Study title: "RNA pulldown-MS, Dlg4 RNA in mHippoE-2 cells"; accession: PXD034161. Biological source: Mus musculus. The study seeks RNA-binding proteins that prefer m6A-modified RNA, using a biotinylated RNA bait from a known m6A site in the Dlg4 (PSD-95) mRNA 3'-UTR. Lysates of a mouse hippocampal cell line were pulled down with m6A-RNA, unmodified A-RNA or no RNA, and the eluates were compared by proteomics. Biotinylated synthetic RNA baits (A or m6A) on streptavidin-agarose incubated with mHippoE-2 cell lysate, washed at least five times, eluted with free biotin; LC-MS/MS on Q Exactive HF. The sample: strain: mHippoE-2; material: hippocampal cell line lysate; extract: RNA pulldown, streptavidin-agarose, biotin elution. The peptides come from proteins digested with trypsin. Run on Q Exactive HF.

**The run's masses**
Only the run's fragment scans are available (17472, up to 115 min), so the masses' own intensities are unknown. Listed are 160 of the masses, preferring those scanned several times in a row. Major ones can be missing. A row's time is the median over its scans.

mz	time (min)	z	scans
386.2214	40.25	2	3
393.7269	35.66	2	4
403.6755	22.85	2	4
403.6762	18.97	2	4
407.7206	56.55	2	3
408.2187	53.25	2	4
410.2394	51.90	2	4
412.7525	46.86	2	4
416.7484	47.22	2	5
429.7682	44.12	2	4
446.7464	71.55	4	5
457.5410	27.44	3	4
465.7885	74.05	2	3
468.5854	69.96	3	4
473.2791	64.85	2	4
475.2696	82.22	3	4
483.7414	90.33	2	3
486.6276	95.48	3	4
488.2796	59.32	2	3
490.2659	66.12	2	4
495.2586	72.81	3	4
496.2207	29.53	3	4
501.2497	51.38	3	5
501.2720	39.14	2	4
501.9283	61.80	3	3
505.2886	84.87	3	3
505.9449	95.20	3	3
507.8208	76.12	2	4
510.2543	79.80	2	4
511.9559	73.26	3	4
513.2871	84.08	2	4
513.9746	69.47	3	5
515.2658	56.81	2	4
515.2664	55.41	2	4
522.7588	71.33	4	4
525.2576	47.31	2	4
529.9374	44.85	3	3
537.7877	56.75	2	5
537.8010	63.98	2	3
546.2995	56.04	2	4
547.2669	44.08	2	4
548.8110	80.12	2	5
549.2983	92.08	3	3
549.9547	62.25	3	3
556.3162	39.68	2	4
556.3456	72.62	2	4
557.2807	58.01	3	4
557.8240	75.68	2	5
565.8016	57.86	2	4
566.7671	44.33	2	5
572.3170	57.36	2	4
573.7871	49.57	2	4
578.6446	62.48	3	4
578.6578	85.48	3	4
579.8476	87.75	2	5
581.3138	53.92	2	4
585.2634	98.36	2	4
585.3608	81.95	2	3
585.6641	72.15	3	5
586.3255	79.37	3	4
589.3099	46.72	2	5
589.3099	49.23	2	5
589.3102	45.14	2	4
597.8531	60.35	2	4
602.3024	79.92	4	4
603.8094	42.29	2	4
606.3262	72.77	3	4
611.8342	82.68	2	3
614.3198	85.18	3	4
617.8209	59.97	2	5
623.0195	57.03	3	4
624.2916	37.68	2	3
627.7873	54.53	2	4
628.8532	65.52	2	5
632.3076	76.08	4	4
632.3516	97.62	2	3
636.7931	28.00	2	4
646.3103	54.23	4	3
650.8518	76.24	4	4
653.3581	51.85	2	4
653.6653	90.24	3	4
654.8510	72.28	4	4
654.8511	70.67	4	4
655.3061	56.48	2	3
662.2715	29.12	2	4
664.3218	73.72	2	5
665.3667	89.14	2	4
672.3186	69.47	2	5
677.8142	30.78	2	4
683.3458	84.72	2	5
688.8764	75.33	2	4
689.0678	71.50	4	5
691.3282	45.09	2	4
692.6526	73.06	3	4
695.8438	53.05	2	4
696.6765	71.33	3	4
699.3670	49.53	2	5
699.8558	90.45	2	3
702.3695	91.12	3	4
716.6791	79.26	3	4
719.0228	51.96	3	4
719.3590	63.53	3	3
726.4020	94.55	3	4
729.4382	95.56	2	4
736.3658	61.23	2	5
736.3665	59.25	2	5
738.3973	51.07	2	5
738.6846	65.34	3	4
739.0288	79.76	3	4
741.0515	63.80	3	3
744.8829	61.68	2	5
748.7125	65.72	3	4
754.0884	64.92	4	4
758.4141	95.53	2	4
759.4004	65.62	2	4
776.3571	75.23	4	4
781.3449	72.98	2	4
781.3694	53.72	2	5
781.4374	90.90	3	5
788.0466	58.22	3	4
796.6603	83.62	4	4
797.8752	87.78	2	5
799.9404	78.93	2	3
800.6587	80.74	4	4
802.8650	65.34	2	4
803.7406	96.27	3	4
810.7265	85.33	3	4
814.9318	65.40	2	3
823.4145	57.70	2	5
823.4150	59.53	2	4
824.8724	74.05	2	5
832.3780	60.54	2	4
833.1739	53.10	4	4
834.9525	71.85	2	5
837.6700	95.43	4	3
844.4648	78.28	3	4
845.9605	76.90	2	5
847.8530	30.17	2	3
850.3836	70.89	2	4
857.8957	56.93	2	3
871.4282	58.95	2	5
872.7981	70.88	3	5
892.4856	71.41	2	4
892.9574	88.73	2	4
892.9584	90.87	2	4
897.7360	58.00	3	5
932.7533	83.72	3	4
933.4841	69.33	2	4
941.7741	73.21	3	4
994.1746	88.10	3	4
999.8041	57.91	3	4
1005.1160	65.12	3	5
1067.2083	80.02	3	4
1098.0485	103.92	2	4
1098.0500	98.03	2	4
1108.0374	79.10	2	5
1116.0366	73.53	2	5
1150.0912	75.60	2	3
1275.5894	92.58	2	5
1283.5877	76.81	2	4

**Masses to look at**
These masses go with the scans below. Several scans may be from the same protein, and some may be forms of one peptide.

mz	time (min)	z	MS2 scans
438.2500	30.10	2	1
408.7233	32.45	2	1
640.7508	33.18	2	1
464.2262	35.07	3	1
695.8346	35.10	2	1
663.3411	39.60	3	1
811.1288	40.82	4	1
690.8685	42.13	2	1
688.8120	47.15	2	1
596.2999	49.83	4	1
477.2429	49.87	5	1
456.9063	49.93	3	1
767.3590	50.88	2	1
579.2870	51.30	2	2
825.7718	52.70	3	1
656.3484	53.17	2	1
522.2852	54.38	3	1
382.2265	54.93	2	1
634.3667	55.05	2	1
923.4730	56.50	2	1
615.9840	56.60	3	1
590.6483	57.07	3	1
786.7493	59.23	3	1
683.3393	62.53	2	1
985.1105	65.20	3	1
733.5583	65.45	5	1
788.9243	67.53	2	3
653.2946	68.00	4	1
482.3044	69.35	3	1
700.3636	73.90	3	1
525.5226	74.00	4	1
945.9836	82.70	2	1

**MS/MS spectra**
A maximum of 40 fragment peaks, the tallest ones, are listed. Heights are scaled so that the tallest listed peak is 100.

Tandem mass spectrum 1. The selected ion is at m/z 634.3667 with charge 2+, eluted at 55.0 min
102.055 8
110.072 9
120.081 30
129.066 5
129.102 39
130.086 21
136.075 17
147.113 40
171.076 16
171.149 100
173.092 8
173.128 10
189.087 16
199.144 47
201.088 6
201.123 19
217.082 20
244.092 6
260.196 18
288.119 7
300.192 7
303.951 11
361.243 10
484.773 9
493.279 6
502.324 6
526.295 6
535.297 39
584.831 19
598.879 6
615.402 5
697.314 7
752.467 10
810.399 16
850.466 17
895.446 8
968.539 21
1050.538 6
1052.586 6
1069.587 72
Sequence: VVTSEHLELLK
Certainty: confident
From: Aprataxin (Aptx, Q7TQC5)
Fragment assignments: 102.055 -> imm(E), 110.072 -> imm(H), 129.102 -> y1-H2O, 130.086 -> y1-NH3, 147.113 -> y1, 171.076 -> int TS-H2O, 171.149 -> a2, 173.128 -> int VT-CO, 189.087 -> int TS, 199.144 -> b2, 201.123 -> int VT, 217.082 -> int SE, 260.196 -> y2, 300.192 -> b3, 484.773 -> y8^2, 493.279 -> int HLEL, 502.324 -> y4, 526.295 -> y9-H2O^2, 535.297 -> y9^2, 584.831 -> y10^2, 615.402 -> y5, 752.467 -> y6, 895.446 -> b8, 968.539 -> y8, 1069.587 -> y9

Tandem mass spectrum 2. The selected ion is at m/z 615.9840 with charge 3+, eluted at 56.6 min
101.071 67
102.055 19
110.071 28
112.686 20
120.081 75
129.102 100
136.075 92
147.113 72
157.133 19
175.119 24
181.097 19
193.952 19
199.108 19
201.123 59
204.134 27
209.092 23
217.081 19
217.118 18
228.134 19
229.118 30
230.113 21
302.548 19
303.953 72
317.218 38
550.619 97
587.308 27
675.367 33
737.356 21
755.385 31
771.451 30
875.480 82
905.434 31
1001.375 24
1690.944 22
Sequence: VQQM(+15.99)GVNPTSIDSGVIGK
Certainty: probable
From: Aprataxin (Aptx, Q7TQC5)
Fragment assignments: 101.071 -> imm(Q), 129.102 -> y1-H2O, 147.113 -> y1, 204.134 -> y2, 228.134 -> b2, 317.218 -> y3, 675.367 -> y7, 875.480 -> y9

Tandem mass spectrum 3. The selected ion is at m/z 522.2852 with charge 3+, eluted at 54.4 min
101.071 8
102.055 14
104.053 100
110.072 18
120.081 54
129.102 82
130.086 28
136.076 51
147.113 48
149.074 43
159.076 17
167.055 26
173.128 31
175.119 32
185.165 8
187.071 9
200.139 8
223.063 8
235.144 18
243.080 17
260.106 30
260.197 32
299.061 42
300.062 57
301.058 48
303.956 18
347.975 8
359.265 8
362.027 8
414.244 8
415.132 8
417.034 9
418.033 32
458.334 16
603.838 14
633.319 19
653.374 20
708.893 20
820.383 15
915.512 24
Sequence: MQVYKDDQVVVIK
Certainty: confident
From: Aprataxin (Aptx, Q7TQC5)
Fragment assignments: 101.071 -> imm(Q), 104.053 -> imm(M), 129.102 -> y1-H2O, 130.086 -> y1-NH3, 136.076 -> imm(Y), 147.113 -> y1, 243.080 -> b2-NH3, 260.106 -> b2, 260.197 -> y2, 359.265 -> y3, 458.334 -> y4, 603.838 -> y10^2, 653.374 -> y11^2, 708.893 -> y12-NH3^2, 915.512 -> y8

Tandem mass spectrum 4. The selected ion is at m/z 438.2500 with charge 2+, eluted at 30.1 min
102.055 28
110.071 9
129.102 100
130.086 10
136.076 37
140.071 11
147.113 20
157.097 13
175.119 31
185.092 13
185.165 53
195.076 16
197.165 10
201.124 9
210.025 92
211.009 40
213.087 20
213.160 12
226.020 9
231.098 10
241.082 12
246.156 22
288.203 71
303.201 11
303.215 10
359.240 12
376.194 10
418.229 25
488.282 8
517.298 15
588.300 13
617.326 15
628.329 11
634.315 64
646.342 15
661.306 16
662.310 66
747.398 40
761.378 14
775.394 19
Sequence: KLSSGDLR
Certainty: confident
From: Pleckstrin homology-like domain family B member 1 (Phldb1, Q6PDH0)
Fragment assignments: 175.119 -> y1, 288.203 -> y2, 588.300 -> b6, 634.315 -> y6, 747.398 -> y7

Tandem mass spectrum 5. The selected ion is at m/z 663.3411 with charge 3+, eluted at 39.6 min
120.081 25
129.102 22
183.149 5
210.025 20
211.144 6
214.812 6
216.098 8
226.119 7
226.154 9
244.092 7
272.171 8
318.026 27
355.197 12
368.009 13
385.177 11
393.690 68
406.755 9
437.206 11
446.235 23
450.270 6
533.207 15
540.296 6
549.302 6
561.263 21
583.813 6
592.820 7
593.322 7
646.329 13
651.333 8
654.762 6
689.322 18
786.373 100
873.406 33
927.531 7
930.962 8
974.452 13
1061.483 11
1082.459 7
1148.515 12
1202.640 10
Sequence: KPEKPLFSSTSPQDSSPR
Certainty: confident
From: Nuclear factor 1 B-type (Nfib, P97863)
Fragment assignments: 120.081 -> imm(F), 183.149 -> int PL-CO, 211.144 -> int PL, 216.098 -> int QD-CO, 226.119 -> int PQ, 226.154 -> b2, 244.092 -> int QD, 272.171 -> y2, 355.197 -> b3, 385.177 -> y7-NH3^2, 393.690 -> y7^2, 437.206 -> y8^2, 446.235 -> y4, 549.302 -> b10-H2O^2, 561.263 -> y5, 592.820 -> b11-H2O^2, 593.322 -> b11-H2O^2 isotope, 689.322 -> y6, 786.373 -> y7, 873.406 -> y8, 927.531 -> b8, 974.452 -> y9, 1061.483 -> y10, 1148.515 -> y11, 1202.640 -> b11

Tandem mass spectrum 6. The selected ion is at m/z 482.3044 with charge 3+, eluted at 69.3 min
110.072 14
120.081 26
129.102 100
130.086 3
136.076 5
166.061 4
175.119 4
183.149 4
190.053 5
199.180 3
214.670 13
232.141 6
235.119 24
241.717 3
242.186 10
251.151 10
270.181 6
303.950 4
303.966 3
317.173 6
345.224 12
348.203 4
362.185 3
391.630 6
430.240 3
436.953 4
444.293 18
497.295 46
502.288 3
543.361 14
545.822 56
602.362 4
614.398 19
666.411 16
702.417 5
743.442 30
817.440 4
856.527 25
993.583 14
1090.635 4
Sequence: IKLPHLEAVVIGR
Certainty: confident
From: Aprataxin (Aptx, Q7TQC5)
Fragment assignments: 110.072 -> imm(H), 175.119 -> y1, 232.141 -> y2, 235.119 -> int PH, 242.186 -> b2, 251.151 -> int HL, 270.181 -> int AVV, 345.224 -> y3, 348.203 -> int LPH, 444.293 -> y4, 497.295 -> y9^2, 543.361 -> y5, 545.822 -> y10^2, 602.362 -> y11^2, 614.398 -> y6, 666.411 -> y12^2, 743.442 -> y7, 856.527 -> y8, 993.583 -> y9, 1090.635 -> y10

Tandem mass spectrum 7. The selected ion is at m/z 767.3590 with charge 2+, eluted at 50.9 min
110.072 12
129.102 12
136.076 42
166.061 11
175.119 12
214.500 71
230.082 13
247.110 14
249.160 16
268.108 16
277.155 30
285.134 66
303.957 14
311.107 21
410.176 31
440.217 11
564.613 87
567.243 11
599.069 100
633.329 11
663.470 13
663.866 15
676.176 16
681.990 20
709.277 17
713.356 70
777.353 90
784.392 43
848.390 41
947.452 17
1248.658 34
Sequence: LYYM(+15.99)VAPSAEAM(+15.99)R
Certainty: confident
From: Pleckstrin homology-like domain family B member 1 (Phldb1, Q6PDH0)
Fragment assignments: 136.076 -> imm(Y), 175.119 -> y1, 249.160 -> a2, 277.155 -> b2, 410.176 -> int YM(+15.99)V, 440.217 -> b3, 713.356 -> y7-CH4SO, 777.353 -> y7, 784.392 -> y8-CH4SO, 848.390 -> y8, 947.452 -> y9

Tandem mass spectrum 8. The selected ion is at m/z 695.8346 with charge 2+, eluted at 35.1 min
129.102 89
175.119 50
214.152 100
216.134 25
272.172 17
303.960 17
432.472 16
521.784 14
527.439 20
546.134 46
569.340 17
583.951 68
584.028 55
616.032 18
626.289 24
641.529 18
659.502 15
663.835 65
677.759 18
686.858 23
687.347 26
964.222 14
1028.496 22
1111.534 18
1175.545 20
Sequence: SKM(+15.99)DSDAASPLPR
Certainty: probable
From: Pleckstrin homology-like domain family B member 1 (Phldb1, Q6PDH0)
Fragment assignments: 175.119 -> y1, 216.134 -> b2, 272.172 -> y2, 569.340 -> y5, 663.835 -> parent-CH4SO^2, 1028.496 -> y10, 1111.534 -> y11-CH4SO, 1175.545 -> y11

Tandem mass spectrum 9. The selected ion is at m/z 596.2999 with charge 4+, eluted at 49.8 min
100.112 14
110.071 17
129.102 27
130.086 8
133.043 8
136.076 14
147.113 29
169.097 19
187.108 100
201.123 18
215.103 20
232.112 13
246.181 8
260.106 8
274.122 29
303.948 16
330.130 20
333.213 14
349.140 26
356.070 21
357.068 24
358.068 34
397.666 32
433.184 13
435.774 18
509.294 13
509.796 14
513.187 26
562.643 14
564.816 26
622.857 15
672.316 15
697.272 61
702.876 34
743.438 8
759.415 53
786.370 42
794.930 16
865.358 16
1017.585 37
Sequence: SPHC(+57.02)TNPALC(+57.02)VQPHHITVSVK
Certainty: probable
From: Nuclear factor 1 B-type (Nfib, P97863)
Fragment assignments: 110.071 -> imm(H), 129.102 -> y1-H2O, 130.086 -> y1-NH3, 133.043 -> imm(C(cam)), 147.113 -> y1, 169.097 -> int PA, 187.108 -> int VS, 201.123 -> int TV, 232.112 -> int C(+57.02)V-CO, 246.181 -> y2, 260.106 -> int C(+57.02)V, 274.122 -> int LC(+57.02), 333.213 -> y3, 349.140 -> b6^2, 397.666 -> b7^2, 433.184 -> b8^2, 509.294 -> y9^2, 509.796 -> y9^2 isotope, 513.187 -> int HC(+57.02)TN, 562.643 -> y15^3, 564.816 -> y10-NH3^2, 622.857 -> y11^2, 697.272 -> b6, 702.876 -> y12^2, 759.415 -> y13^2, 794.930 -> y14^2, 865.358 -> b8, 1017.585 -> y9

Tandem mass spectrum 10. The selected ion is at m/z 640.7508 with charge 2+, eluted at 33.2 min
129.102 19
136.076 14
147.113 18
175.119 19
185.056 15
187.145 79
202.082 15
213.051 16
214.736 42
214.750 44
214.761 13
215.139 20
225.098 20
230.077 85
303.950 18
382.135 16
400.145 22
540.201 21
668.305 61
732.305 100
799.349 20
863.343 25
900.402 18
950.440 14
Sequence: DNSTMGYM(+15.99)M(+15.99)AK
Certainty: probable
From: Heat shock protein HSP 90-beta (Hsp90ab1, P11499)
Fragment assignments: 129.102 -> y1-H2O, 136.076 -> imm(Y), 147.113 -> y1, 202.082 -> a2, 213.051 -> b2-NH3, 230.077 -> b2, 400.145 -> b4-H2O, 668.305 -> y6-CH4SO, 732.305 -> y6, 799.349 -> y7-CH4SO, 863.343 -> y7

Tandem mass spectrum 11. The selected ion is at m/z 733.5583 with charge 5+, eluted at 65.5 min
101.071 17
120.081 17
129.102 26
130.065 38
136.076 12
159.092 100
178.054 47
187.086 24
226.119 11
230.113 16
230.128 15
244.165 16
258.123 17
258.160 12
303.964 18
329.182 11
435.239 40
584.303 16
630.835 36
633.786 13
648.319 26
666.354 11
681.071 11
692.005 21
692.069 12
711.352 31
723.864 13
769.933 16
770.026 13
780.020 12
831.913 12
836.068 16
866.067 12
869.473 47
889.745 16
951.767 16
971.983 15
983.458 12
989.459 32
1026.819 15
Sequence: AWTQVLLGQAEDKAEVDM(+15.99)DTDAPQVSHKPGGEPK
Certainty: probable
From: Cytoplasmic dynein 1 heavy chain 1 (Dync1h1, Q9JHU4)
Fragment assignments: 101.071 -> imm(Q), 129.102 -> y1-H2O, 159.092 -> imm(W), 230.128 -> a2, 244.165 -> y2, 258.123 -> b2, 329.182 -> int TQV, 584.303 -> y6, 630.835 -> y12^2, 666.354 -> y13^2, 723.864 -> y14^2, 831.913 -> y16^2, 866.067 -> y24^3, 869.473 -> b8, 889.745 -> y25^3, 1026.819 -> y29^3

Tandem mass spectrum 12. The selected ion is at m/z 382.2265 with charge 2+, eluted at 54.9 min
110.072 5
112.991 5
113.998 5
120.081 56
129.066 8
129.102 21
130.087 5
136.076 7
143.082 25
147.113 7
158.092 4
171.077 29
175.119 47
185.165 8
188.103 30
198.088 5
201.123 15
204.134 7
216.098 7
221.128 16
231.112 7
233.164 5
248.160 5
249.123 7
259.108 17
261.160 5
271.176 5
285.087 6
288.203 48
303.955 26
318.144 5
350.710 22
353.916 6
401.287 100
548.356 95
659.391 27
Sequence: AGSFLIR
Certainty: confident
From: Tyrosine-protein kinase Blk (Blk, P16277)
Fragment assignments: 120.081 -> imm(F), 129.066 -> b2, 158.092 -> y1-NH3, 175.119 -> y1, 188.103 -> a3, 198.088 -> b3-H2O, 216.098 -> b3, 233.164 -> int FL-CO, 261.160 -> int FL, 271.176 -> y2-NH3, 288.203 -> y2, 401.287 -> y3, 548.356 -> y4

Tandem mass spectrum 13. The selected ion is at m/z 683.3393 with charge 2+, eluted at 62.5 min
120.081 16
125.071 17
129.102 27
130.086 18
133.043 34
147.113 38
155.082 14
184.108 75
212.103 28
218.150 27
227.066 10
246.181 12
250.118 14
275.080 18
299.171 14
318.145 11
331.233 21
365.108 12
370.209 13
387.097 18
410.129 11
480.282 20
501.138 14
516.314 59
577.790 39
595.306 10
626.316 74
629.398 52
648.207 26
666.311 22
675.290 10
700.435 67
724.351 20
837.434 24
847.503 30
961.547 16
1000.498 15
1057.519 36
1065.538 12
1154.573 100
Sequence: NPPGYLEDSFVK
Certainty: confident
From: Nuclear factor 1 B-type (Nfib, P97863)
Fragment assignments: 120.081 -> imm(F), 129.102 -> y1-H2O, 130.086 -> y1-NH3, 147.113 -> y1, 155.082 -> int PG, 184.108 -> a2, 212.103 -> b2, 246.181 -> y2, 318.145 -> int PGY, 480.282 -> y4, 577.790 -> y10^2, 595.306 -> y5, 626.316 -> y11^2, 724.351 -> y6, 837.434 -> y7, 1000.498 -> y8, 1057.519 -> y9, 1154.573 -> y10
Probable second peptide in the scan: EDC(+57.02)NFALGQLAK [z=2] - 218.150 -> y2, 331.233 -> y3, 516.314 -> y5, 629.398 -> y6, 700.435 -> y7, 847.503 -> y8, 961.547 -> y9

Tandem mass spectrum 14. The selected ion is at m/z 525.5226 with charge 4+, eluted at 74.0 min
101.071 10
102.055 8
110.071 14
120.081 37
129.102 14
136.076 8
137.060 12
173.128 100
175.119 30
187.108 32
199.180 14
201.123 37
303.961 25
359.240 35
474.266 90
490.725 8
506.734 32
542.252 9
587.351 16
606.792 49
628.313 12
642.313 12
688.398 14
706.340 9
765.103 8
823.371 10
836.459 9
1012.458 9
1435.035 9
Sequence: SLPRPHDFFDAQTLDAIR
Certainty: confident
From: Zinc finger protein AEBP2 (Aebp2, Q9Z248)
Fragment assignments: 101.071 -> imm(Q), 110.071 -> imm(H), 120.081 -> imm(F), 173.128 -> a2, 175.119 -> y1, 201.123 -> b2, 359.240 -> y3, 474.266 -> y4, 587.351 -> y5, 606.792 -> b10^2, 642.313 -> b11^2, 706.340 -> b12^2

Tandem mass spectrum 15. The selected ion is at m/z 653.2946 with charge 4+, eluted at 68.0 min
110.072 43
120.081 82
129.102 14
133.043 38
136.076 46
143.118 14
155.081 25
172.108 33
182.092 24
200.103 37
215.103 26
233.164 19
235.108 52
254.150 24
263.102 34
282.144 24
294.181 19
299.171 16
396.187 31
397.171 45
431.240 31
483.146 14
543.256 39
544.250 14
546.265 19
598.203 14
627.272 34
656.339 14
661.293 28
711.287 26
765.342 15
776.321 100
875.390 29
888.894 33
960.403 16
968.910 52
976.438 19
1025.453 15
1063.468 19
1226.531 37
Sequence: QAVDFLC(+57.02)NEGHIYSTVDDDHFK
Certainty: confident
From: Replication protein A 32 kDa subunit (Rpa2, Q62193)
Fragment assignments: 110.072 -> imm(H), 120.081 -> imm(F), 129.102 -> y1-H2O, 133.043 -> imm(C(cam)), 136.076 -> imm(Y), 172.108 -> a2, 182.092 -> b2-H2O, 200.103 -> b2, 215.103 -> int VD, 235.108 -> int DF-CO, 263.102 -> int DF, 282.144 -> b3-NH3, 294.181 -> y2, 299.171 -> b3, 396.187 -> b4-H2O, 397.171 -> b4-NH3, 431.240 -> y3, 483.146 -> int DDDH, 543.256 -> b5-H2O, 546.265 -> y4, 627.272 -> b11-H2O^2, 656.339 -> b6-H2O, 661.293 -> y5, 765.342 -> b13-H2O^2, 776.321 -> y6, 875.390 -> y7, 888.894 -> y15^2, 960.403 -> y16-NH3^2, 968.910 -> y16^2, 976.438 -> y8, 1025.453 -> y17^2, 1063.468 -> y9, 1226.531 -> y10

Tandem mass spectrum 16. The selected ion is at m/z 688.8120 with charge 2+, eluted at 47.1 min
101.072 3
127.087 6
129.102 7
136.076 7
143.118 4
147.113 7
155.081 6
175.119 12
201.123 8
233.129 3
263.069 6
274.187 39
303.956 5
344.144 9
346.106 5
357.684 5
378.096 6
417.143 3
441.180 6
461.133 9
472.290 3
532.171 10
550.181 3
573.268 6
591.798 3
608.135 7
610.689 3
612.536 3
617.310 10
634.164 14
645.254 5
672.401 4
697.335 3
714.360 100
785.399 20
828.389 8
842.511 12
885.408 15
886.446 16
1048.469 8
Sequence: IDDM(+15.99)TAPPMDVR
Certainty: confident
From: Replication protein A 32 kDa subunit (Rpa2, Q62193)
Fragment assignments: 175.119 -> y1, 201.123 -> a2, 263.069 -> int DM(+15.99), 274.187 -> y2, 344.144 -> b3, 357.684 -> y6^2, 378.096 -> int DDM(+15.99), 441.180 -> int PPMD, 617.310 -> y5, 645.254 -> b6-H2O, 697.335 -> y6-NH3, 714.360 -> y6, 785.399 -> y7, 886.446 -> y8

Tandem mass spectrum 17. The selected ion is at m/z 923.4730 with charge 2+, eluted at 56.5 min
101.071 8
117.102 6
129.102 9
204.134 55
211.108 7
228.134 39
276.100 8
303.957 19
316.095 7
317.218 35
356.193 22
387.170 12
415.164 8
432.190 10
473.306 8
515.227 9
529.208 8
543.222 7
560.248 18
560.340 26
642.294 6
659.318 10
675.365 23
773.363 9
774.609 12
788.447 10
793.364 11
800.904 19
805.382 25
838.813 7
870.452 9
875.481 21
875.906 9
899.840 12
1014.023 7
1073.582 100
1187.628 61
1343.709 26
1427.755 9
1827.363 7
Same neutral mass as scan 2, at another charge and at about the same time. The peaks in common include scan 2's b2, y2, y3, y7 and y9.
Sequence: VQQM(+15.99)GVNPTSIDSGVIGK
Certainty: confident
From: Aprataxin (Aptx, Q7TQC5)
Fragment assignments: 101.071 -> imm(Q), 129.102 -> y1-H2O, 204.134 -> y2, 211.108 -> b2-NH3, 228.134 -> b2, 276.100 -> int QM(+15.99), 317.218 -> y3, 356.193 -> b3, 432.190 -> int QM(+15.99)GV, 473.306 -> y5, 543.222 -> b5-NH3, 560.248 -> b5, 560.340 -> y6, 642.294 -> b6-NH3, 659.318 -> b6, 675.365 -> y7, 773.363 -> b7, 788.447 -> y8, 800.904 -> y16-H2O^2, 875.481 -> y9, 1073.582 -> y11, 1187.628 -> y12, 1343.709 -> y14

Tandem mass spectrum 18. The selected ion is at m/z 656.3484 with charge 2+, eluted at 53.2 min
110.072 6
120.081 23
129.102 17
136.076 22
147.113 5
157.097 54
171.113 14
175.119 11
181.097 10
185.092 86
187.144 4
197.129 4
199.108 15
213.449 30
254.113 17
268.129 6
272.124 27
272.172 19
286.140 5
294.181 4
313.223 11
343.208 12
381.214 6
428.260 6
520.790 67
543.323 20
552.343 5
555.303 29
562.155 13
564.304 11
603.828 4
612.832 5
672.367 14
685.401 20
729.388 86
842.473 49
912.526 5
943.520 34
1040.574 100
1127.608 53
Sequence: SPSPTLGESLAPR
Certainty: confident
From: Pleckstrin homology-like domain family B member 1 (Phldb1, Q6PDH0)
Fragment assignments: 157.097 -> a2, 171.113 -> int LG, 175.119 -> y1, 181.097 -> int PT-H2O, 185.092 -> b2, 199.108 -> int PT, 254.113 -> b3-H2O, 268.129 -> int SPT-H2O, 272.124 -> b3, 272.172 -> y2, 286.140 -> int SPT, 343.208 -> y3, 520.790 -> y10^2, 543.323 -> y5, 555.303 -> y11-H2O^2, 564.304 -> y11^2, 603.828 -> y12-H2O^2, 612.832 -> y12^2, 672.367 -> y6, 729.388 -> y7, 842.473 -> y8, 943.520 -> y9, 1040.574 -> y10, 1127.608 -> y11

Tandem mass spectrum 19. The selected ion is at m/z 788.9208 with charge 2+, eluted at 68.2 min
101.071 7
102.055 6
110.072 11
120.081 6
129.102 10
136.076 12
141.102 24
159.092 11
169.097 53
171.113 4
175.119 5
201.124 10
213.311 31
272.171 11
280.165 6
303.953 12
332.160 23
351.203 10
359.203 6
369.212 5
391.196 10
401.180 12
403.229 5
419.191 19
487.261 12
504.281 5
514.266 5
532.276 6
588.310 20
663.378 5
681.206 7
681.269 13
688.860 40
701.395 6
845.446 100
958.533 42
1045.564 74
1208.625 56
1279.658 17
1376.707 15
Sequence: LSPAYSLGSLTGASPR
Certainty: confident
From: Pleckstrin homology-like domain family B member 1 (Phldb1, Q6PDH0)
Fragment assignments: 136.076 -> imm(Y), 141.102 -> int PA-CO, 169.097 -> int PA, 171.113 -> int LG, 175.119 -> y1, 201.124 -> b2, 272.171 -> y2, 280.165 -> b3-H2O, 332.160 -> int PAY, 351.203 -> b4-H2O, 359.203 -> y3, 369.212 -> b4, 419.191 -> int SPAY, 487.261 -> y5, 504.281 -> a5, 514.266 -> b5-H2O, 532.276 -> b5, 588.310 -> y6, 688.860 -> y14^2, 701.395 -> y7, 845.446 -> y9, 958.533 -> y10, 1045.564 -> y11, 1208.625 -> y12, 1279.658 -> y13, 1376.707 -> y14

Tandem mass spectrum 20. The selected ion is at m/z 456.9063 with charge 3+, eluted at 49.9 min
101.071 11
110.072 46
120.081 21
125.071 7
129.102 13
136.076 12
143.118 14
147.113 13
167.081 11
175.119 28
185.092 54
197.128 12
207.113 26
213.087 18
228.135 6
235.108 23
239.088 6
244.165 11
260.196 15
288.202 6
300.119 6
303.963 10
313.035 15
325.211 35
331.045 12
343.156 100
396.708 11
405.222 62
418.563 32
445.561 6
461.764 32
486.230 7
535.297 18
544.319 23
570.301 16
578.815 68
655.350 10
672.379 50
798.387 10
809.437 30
Sequence: DPSFLHQQQLR
Certainty: confident
From: Nuclear factor 1 B-type (Nfib, P97863)
Fragment assignments: 101.071 -> imm(Q), 110.072 -> imm(H), 120.081 -> imm(F), 175.119 -> y1, 185.092 -> a2, 207.113 -> int SF-CO, 213.087 -> b2, 235.108 -> int SF, 288.202 -> y2, 300.119 -> b3, 396.708 -> y6-NH3^2, 405.222 -> y6^2, 418.563 -> y10^3, 461.764 -> y7^2, 535.297 -> y8^2, 544.319 -> y4, 570.301 -> y9-NH3^2, 578.815 -> y9^2, 655.350 -> y5-NH3, 672.379 -> y5, 809.437 -> y6

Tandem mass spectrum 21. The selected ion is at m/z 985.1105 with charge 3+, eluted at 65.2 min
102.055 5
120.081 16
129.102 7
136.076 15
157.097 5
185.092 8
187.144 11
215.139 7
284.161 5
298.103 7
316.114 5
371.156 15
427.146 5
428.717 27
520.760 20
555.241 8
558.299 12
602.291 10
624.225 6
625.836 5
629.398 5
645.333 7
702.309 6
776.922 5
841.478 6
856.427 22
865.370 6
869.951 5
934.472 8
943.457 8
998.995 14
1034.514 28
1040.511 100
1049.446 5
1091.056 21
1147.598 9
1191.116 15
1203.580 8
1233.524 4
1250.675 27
Sequence: TISIDENM(+15.99)EPSPTGDFYPSPNSPAAGSR
Certainty: probable
From: Nuclear factor 1 B-type (Nfib, P97863)
Fragment assignments: 102.055 -> imm(E), 120.081 -> imm(F), 136.076 -> imm(Y), 157.097 -> int PS-CO, 185.092 -> int PS, 187.144 -> a2, 215.139 -> b2, 284.161 -> b3-H2O, 371.156 -> int PTGD, 428.717 -> y9^2, 520.760 -> y11^2, 555.241 -> int PSPTGD, 558.299 -> y6, 602.291 -> y12^2, 645.333 -> y7, 856.427 -> y9, 943.457 -> y10, 1040.511 -> y11, 1049.446 -> b9, 1203.580 -> y12, 1233.524 -> b11

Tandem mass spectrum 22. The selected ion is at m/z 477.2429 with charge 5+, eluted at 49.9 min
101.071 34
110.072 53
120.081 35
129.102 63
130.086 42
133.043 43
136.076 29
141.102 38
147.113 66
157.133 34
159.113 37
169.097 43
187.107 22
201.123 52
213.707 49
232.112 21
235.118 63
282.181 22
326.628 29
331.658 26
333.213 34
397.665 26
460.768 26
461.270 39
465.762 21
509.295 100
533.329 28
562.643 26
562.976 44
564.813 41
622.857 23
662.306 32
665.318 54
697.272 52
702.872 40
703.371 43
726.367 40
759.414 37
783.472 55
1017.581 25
The same neutral mass as scan 9, at another charge and at about the same time. Recurring here: scan 9's y1, y3, y9, y9^2, y11^2, y12^2, y13^2 and y15^3.
Sequence: SPHC(+57.02)TNPALC(+57.02)VQPHHITVSVK
Certainty: confident
From: Nuclear factor 1 B-type (Nfib, P97863)
Fragment assignments: 101.071 -> imm(Q), 110.072 -> imm(H), 129.102 -> y1-H2O, 130.086 -> y1-NH3, 133.043 -> imm(C(cam)), 141.102 -> int PA-CO, 147.113 -> y1, 159.113 -> int VS-CO, 169.097 -> int PA, 187.107 -> int VS, 201.123 -> int TV, 235.118 -> int PH, 282.181 -> int PAL, 333.213 -> y3, 397.665 -> b7^2, 460.768 -> y8^2, 509.295 -> y9^2, 533.329 -> y5, 562.643 -> y15^3, 562.976 -> y15^3 isotope, 564.813 -> y10-NH3^2, 622.857 -> y11^2, 697.272 -> b6, 702.872 -> y12^2, 703.371 -> y12^2 isotope, 759.414 -> y13^2, 783.472 -> y7, 1017.581 -> y9

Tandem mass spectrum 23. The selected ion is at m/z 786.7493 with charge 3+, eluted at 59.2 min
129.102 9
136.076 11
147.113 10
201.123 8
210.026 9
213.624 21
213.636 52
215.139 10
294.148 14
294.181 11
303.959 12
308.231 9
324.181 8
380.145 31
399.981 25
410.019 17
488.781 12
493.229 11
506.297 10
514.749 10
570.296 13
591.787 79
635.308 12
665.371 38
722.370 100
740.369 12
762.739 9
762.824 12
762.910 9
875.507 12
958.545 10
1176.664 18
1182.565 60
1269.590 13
Sequence: RQPPVSPLTLSPGPEAHQGFSR
Certainty: probable
From: CREB-regulated transcription coactivator 3 (Crtc3, Q91X84)
Fragment assignments: 294.181 -> int PPV, 324.181 -> b6-H2O^2, 488.781 -> b9^2, 514.749 -> y9^2, 591.787 -> y11^2, 635.308 -> y12^2, 665.371 -> b6, 875.507 -> b8, 958.545 -> b9-H2O, 1176.664 -> b11, 1182.565 -> y11, 1269.590 -> y12

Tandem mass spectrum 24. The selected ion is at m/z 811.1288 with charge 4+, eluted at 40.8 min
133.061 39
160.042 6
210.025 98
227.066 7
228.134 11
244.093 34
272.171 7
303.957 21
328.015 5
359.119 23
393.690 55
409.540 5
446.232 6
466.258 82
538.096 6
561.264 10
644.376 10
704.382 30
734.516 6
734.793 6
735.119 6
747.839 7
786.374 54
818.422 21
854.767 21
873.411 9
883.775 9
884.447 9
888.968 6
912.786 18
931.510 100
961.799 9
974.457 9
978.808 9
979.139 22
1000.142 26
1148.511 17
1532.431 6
Against scan 5, this peptide measures about 1253.48 Da heavier. The peaks in common include that scan's y2, y4, y5, y7, y7^2, y8, y9 and y11.
Sequence: DQDM(+15.99)SSPTTM(+15.99)KKPEKPLFSSTSPQDSSPR
Certainty: probable
From: Nuclear factor 1 B-type (Nfib, P97863)
Fragment assignments: 227.066 -> b2-NH3, 244.093 -> b2, 272.171 -> y2, 359.119 -> b3, 393.690 -> y7^2, 446.232 -> y4, 561.264 -> y5, 786.374 -> y7, 854.767 -> y23^3, 873.411 -> y8, 883.775 -> y24^3, 912.786 -> y25^3, 961.799 -> y26^3, 974.457 -> y9, 1000.142 -> y27^3, 1148.511 -> y11

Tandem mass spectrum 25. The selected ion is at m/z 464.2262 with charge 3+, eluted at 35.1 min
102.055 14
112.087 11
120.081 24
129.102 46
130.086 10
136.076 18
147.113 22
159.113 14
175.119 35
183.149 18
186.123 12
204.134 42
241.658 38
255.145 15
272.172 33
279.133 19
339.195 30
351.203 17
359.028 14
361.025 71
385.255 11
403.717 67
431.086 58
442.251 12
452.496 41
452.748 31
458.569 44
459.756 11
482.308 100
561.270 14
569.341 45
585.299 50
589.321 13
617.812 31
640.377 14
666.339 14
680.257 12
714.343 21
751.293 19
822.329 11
Same neutral mass as scan 8, in a different charge state and at about the same time. Shared peaks include scan 8's y1, y2 and y5.
Sequence: SKM(+15.99)DSDAASPLPR
Certainty: confident
From: Pleckstrin homology-like domain family B member 1 (Phldb1, Q6PDH0)
Fragment assignments: 112.087 -> imm(R-NH3), 175.119 -> y1, 241.658 -> y4^2, 255.145 -> y2-NH3, 272.172 -> y2, 385.255 -> y3, 482.308 -> y4, 569.341 -> y5, 640.377 -> y6, 680.257 -> b6, 751.293 -> b7, 822.329 -> b8

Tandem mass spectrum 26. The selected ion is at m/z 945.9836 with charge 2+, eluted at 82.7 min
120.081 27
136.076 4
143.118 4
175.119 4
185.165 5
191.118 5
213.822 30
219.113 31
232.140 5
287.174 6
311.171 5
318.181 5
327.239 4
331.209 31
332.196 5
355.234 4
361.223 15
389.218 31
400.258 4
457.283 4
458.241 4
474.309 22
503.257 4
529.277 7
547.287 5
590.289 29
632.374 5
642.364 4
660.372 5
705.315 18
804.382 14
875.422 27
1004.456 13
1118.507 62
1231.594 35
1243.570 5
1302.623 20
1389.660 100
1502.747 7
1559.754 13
Sequence: FALGISAINEAVDSGDVGR
Certainty: confident
From: Ras GTPase-activating-like protein IQGAP1 (Iqgap1, Q9JKF1)
Fragment assignments: 120.081 -> imm(F), 175.119 -> y1, 191.118 -> a2, 219.113 -> b2, 232.140 -> y2, 331.209 -> y3, 332.196 -> b3, 355.234 -> int ALGI, 361.223 -> a4, 389.218 -> b4, 503.257 -> y5, 590.289 -> y6, 632.374 -> a7, 642.364 -> b7-H2O, 660.372 -> b7, 705.315 -> y7, 804.382 -> y8, 875.422 -> y9, 1004.456 -> y10, 1118.507 -> y11, 1231.594 -> y12, 1302.623 -> y13, 1389.660 -> y14, 1502.747 -> y15, 1559.754 -> y16

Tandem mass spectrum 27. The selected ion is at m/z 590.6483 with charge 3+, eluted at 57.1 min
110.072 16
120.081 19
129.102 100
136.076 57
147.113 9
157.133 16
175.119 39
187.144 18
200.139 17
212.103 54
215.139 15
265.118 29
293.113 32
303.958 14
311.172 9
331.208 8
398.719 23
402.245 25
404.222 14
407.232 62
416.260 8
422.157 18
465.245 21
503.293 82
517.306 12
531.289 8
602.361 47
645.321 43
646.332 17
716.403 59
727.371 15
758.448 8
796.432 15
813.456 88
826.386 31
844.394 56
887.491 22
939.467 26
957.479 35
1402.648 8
Sequence: LTQYHGGSLPNVSQLR
Certainty: confident
From: CREB-regulated transcription coactivator 3 (Crtc3, Q91X84)
Fragment assignments: 110.072 -> imm(H), 136.076 -> imm(Y), 175.119 -> y1, 187.144 -> a2, 212.103 -> int PN, 215.139 -> b2, 311.172 -> int PNV, 398.719 -> y7-NH3^2, 407.232 -> y7^2, 416.260 -> y3, 503.293 -> y4, 602.361 -> y5, 716.403 -> y6, 796.432 -> y7-NH3, 813.456 -> y7, 826.386 -> b8-H2O, 844.394 -> b8, 939.467 -> b9-H2O, 957.479 -> b9

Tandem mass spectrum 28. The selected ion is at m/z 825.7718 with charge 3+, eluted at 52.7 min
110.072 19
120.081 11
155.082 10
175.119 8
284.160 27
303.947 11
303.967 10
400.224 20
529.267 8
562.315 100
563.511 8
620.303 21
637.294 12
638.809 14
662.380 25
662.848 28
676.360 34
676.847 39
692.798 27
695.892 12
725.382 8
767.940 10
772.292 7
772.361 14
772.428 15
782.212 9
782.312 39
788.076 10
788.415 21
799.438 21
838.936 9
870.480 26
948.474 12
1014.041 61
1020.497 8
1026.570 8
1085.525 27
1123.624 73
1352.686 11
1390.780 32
Sequence: LSTFPQHHHPGIPGVAHSVISTR
Certainty: probable
From: Nuclear factor 1 B-type (Nfib, P97863)
Fragment assignments: 110.072 -> imm(H), 120.081 -> imm(F), 155.082 -> int PG, 175.119 -> y1, 284.160 -> b3-H2O, 400.224 -> y7^2, 562.315 -> y11^2, 620.303 -> b11^2, 637.294 -> int PQHHH, 662.380 -> y6, 676.847 -> b12^2, 695.892 -> y14^2, 725.382 -> y20^3, 788.076 -> y22^3, 788.415 -> y22^3 isotope, 799.438 -> y7, 838.936 -> b16^2, 870.480 -> y8, 948.474 -> b8, 1014.041 -> y19^2, 1026.570 -> y10, 1085.525 -> b9, 1123.624 -> y11, 1352.686 -> b12, 1390.780 -> y14

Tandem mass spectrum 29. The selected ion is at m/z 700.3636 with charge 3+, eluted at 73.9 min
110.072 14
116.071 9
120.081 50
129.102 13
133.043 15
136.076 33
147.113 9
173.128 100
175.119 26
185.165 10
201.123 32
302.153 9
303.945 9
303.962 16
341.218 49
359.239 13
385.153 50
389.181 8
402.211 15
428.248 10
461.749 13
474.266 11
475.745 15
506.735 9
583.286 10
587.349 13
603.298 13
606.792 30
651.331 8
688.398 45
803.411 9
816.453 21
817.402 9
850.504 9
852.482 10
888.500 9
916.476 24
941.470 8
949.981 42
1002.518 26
Same neutral mass as scan 14, at another charge and at about the same time. Shared peaks include scan 14's b2, b10^2, y1, y3, y4 and y5.
Sequence: SLPRPHDFFDAQTLDAIR
Certainty: confident
From: Zinc finger protein AEBP2 (Aebp2, Q9Z248)
Fragment assignments: 110.072 -> imm(H), 120.081 -> imm(F), 173.128 -> a2, 175.119 -> y1, 201.123 -> b2, 359.239 -> y3, 402.211 -> b7^2, 474.266 -> y4, 475.745 -> b8^2, 587.349 -> y5, 603.298 -> int PRPHD, 606.792 -> b10^2, 803.411 -> b7, 816.453 -> y7, 941.470 -> y16-NH3^2, 949.981 -> y16^2, 1002.518 -> y9

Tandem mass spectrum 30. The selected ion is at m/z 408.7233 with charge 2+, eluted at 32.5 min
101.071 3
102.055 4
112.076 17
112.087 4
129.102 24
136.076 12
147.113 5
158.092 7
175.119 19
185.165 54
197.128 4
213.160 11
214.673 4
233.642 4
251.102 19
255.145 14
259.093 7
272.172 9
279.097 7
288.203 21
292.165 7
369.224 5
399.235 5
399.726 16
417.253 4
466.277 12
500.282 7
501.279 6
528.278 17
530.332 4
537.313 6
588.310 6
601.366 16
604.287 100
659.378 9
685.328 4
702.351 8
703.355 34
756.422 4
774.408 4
Sequence: LVPSMGGR
Certainty: probable
From: Non-homologous end joining factor IFFO1 (Iffo1, Q8BXL9)
Fragment assignments: 112.087 -> imm(R-NH3), 158.092 -> y1-NH3, 175.119 -> y1, 185.165 -> a2, 197.128 -> int VP, 213.160 -> b2, 604.287 -> y6, 703.355 -> y7

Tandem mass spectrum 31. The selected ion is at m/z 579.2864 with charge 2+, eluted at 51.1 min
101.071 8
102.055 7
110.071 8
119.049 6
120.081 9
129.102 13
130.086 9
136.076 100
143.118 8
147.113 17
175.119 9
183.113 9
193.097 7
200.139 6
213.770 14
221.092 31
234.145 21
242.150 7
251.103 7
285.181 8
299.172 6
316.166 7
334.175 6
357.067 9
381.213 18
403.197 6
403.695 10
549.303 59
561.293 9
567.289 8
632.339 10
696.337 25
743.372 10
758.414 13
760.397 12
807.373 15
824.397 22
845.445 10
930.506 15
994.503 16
Sequence: YGIQM(+15.99)PAFSK
Certainty: confident
From: Ras GTPase-activating-like protein IQGAP1 (Iqgap1, Q9JKF1) (or a close relative)
Fragment assignments: 101.071 -> imm(Q), 120.081 -> imm(F), 129.102 -> y1-H2O, 130.086 -> y1-NH3, 136.076 -> imm(Y), 147.113 -> y1, 193.097 -> a2, 221.092 -> b2, 234.145 -> y2, 242.150 -> int IQ, 299.172 -> int GIQ, 316.166 -> b3-H2O, 334.175 -> b3, 381.213 -> y3, 403.197 -> int PAFS, 403.695 -> y7-H2O^2, 549.303 -> y5, 632.339 -> y6-CH4SO, 696.337 -> y6, 760.397 -> y7-CH4SO, 807.373 -> y7-NH3, 824.397 -> y7, 930.506 -> y9-CH4SO, 994.503 -> y9

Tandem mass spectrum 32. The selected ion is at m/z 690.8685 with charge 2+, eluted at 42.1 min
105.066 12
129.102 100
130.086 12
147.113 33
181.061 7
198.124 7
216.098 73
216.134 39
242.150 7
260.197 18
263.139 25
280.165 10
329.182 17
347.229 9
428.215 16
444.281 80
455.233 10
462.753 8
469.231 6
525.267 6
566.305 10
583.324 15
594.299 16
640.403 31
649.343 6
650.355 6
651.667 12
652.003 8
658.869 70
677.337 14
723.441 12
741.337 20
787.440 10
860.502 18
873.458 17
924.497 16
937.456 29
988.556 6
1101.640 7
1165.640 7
Sequence: SQLQHM(+15.99)PVPSIK
Certainty: confident
From: Replication protein A 32 kDa subunit (Rpa2, Q62193)
Fragment assignments: 129.102 -> y1-H2O, 130.086 -> y1-NH3, 147.113 -> y1, 216.098 -> b2, 242.150 -> int QL, 260.197 -> y2, 329.182 -> b3, 347.229 -> y3, 444.281 -> y4, 462.753 -> y8^2, 469.231 -> b8^2, 566.305 -> a5, 583.324 -> y10^2, 594.299 -> b5, 640.403 -> y6, 658.869 -> parent-CH4SO^2, 677.337 -> b6-CH4SO, 723.441 -> y7-CH4SO, 741.337 -> b6, 787.440 -> y7, 860.502 -> y8-CH4SO, 873.458 -> b8-CH4SO, 924.497 -> y8, 937.456 -> b8, 988.556 -> y9-CH4SO, 1101.640 -> y10-CH4SO, 1165.640 -> y10

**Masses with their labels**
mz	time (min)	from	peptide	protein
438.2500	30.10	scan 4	KLSSGDLR	Phldb1
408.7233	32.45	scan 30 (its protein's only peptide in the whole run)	LVPSMGGR	Iffo1 (rests on one peptide)
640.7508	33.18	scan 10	DNSTMGYM(+15.99)M(+15.99)AK	Hsp90ab1
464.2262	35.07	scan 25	SKM(+15.99)DSDAASPLPR	Phldb1
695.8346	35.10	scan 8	SKM(+15.99)DSDAASPLPR	Phldb1
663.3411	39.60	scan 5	KPEKPLFSSTSPQDSSPR	Nfib
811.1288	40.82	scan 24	DQDM(+15.99)SSPTTM(+15.99)KKPEKPLFSSTSPQDSSPR	Nfib
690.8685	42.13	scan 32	SQLQHM(+15.99)PVPSIK	Rpa2
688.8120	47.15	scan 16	IDDM(+15.99)TAPPMDVR	Rpa2
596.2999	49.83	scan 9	SPHC(+57.02)TNPALC(+57.02)VQPHHITVSVK	Nfib
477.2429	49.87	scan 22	SPHC(+57.02)TNPALC(+57.02)VQPHHITVSVK	Nfib
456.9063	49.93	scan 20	DPSFLHQQQLR	Nfib
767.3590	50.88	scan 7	LYYM(+15.99)VAPSAEAM(+15.99)R	Phldb1
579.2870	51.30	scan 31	YGIQM(+15.99)PAFSK	Iqgap1 (or a close relative)
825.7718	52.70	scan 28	LSTFPQHHHPGIPGVAHSVISTR	Nfib
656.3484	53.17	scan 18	SPSPTLGESLAPR	Phldb1
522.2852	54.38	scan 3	MQVYKDDQVVVIK	Aptx
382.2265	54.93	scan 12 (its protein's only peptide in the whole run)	AGSFLIR	Blk (rests on one peptide)
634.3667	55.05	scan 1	VVTSEHLELLK	Aptx
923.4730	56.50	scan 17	VQQM(+15.99)GVNPTSIDSGVIGK	Aptx
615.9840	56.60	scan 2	VQQM(+15.99)GVNPTSIDSGVIGK	Aptx
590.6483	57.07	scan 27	LTQYHGGSLPNVSQLR	Crtc3
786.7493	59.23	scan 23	RQPPVSPLTLSPGPEAHQGFSR	Crtc3
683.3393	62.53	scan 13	NPPGYLEDSFVK	Nfib
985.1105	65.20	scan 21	TISIDENM(+15.99)EPSPTGDFYPSPNSPAAGSR	Nfib
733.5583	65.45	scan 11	AWTQVLLGQAEDKAEVDM(+15.99)DTDAPQVSHKPGGEPK	Dync1h1
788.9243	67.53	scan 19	LSPAYSLGSLTGASPR	Phldb1
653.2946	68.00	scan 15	QAVDFLC(+57.02)NEGHIYSTVDDDHFK	Rpa2
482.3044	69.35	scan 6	IKLPHLEAVVIGR	Aptx
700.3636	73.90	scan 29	SLPRPHDFFDAQTLDAIR	Aebp2
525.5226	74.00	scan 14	SLPRPHDFFDAQTLDAIR	Aebp2
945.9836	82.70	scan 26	FALGISAINEAVDSGDVGR	Iqgap1

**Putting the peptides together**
- Scans 1, 2, 3, 6 and 17: 4 peptides of Aprataxin (Aptx, Q7TQC5). These scans cover residues 23-35, 64-81, 180-192 and 215-225 of its 342 residues.
- Scans 4, 7, 8, 18, 19 and 25: 5 peptides of Pleckstrin homology-like domain family B member 1 (Phldb1, Q6PDH0). These scans cover residues 520-532, 540-555, 563-570, 968-980 and 1341-1353 of its 1371 residues.
- Scans 5, 9, 13, 20, 21, 22, 24 and 28: 7 peptides of Nuclear factor 1 B-type (Nfib, P97863). These scans cover residues 154-174, 203-214, 274-301, 307-358 and 490-500 of its 570 residues.
- Scans 15, 16 and 32: 3 peptides of Replication protein A 32 kDa subunit (Rpa2, Q62193). These scans cover residues 94-105 and 232-265 of its 270 residues.
- Scans 23 and 27: 2 peptides of CREB-regulated transcription coactivator 3 (Crtc3, Q91X84). These scans cover residues 55-70 and 386-407 of its 619 residues.
- Scans 26 and 31: 2 peptides of Ras GTPase-activating-like protein IQGAP1 (Iqgap1, Q9JKF1). These scans cover residues 192-201 and 623-641 of its 1657 residues. 1 of the peptides could also come from a close relative.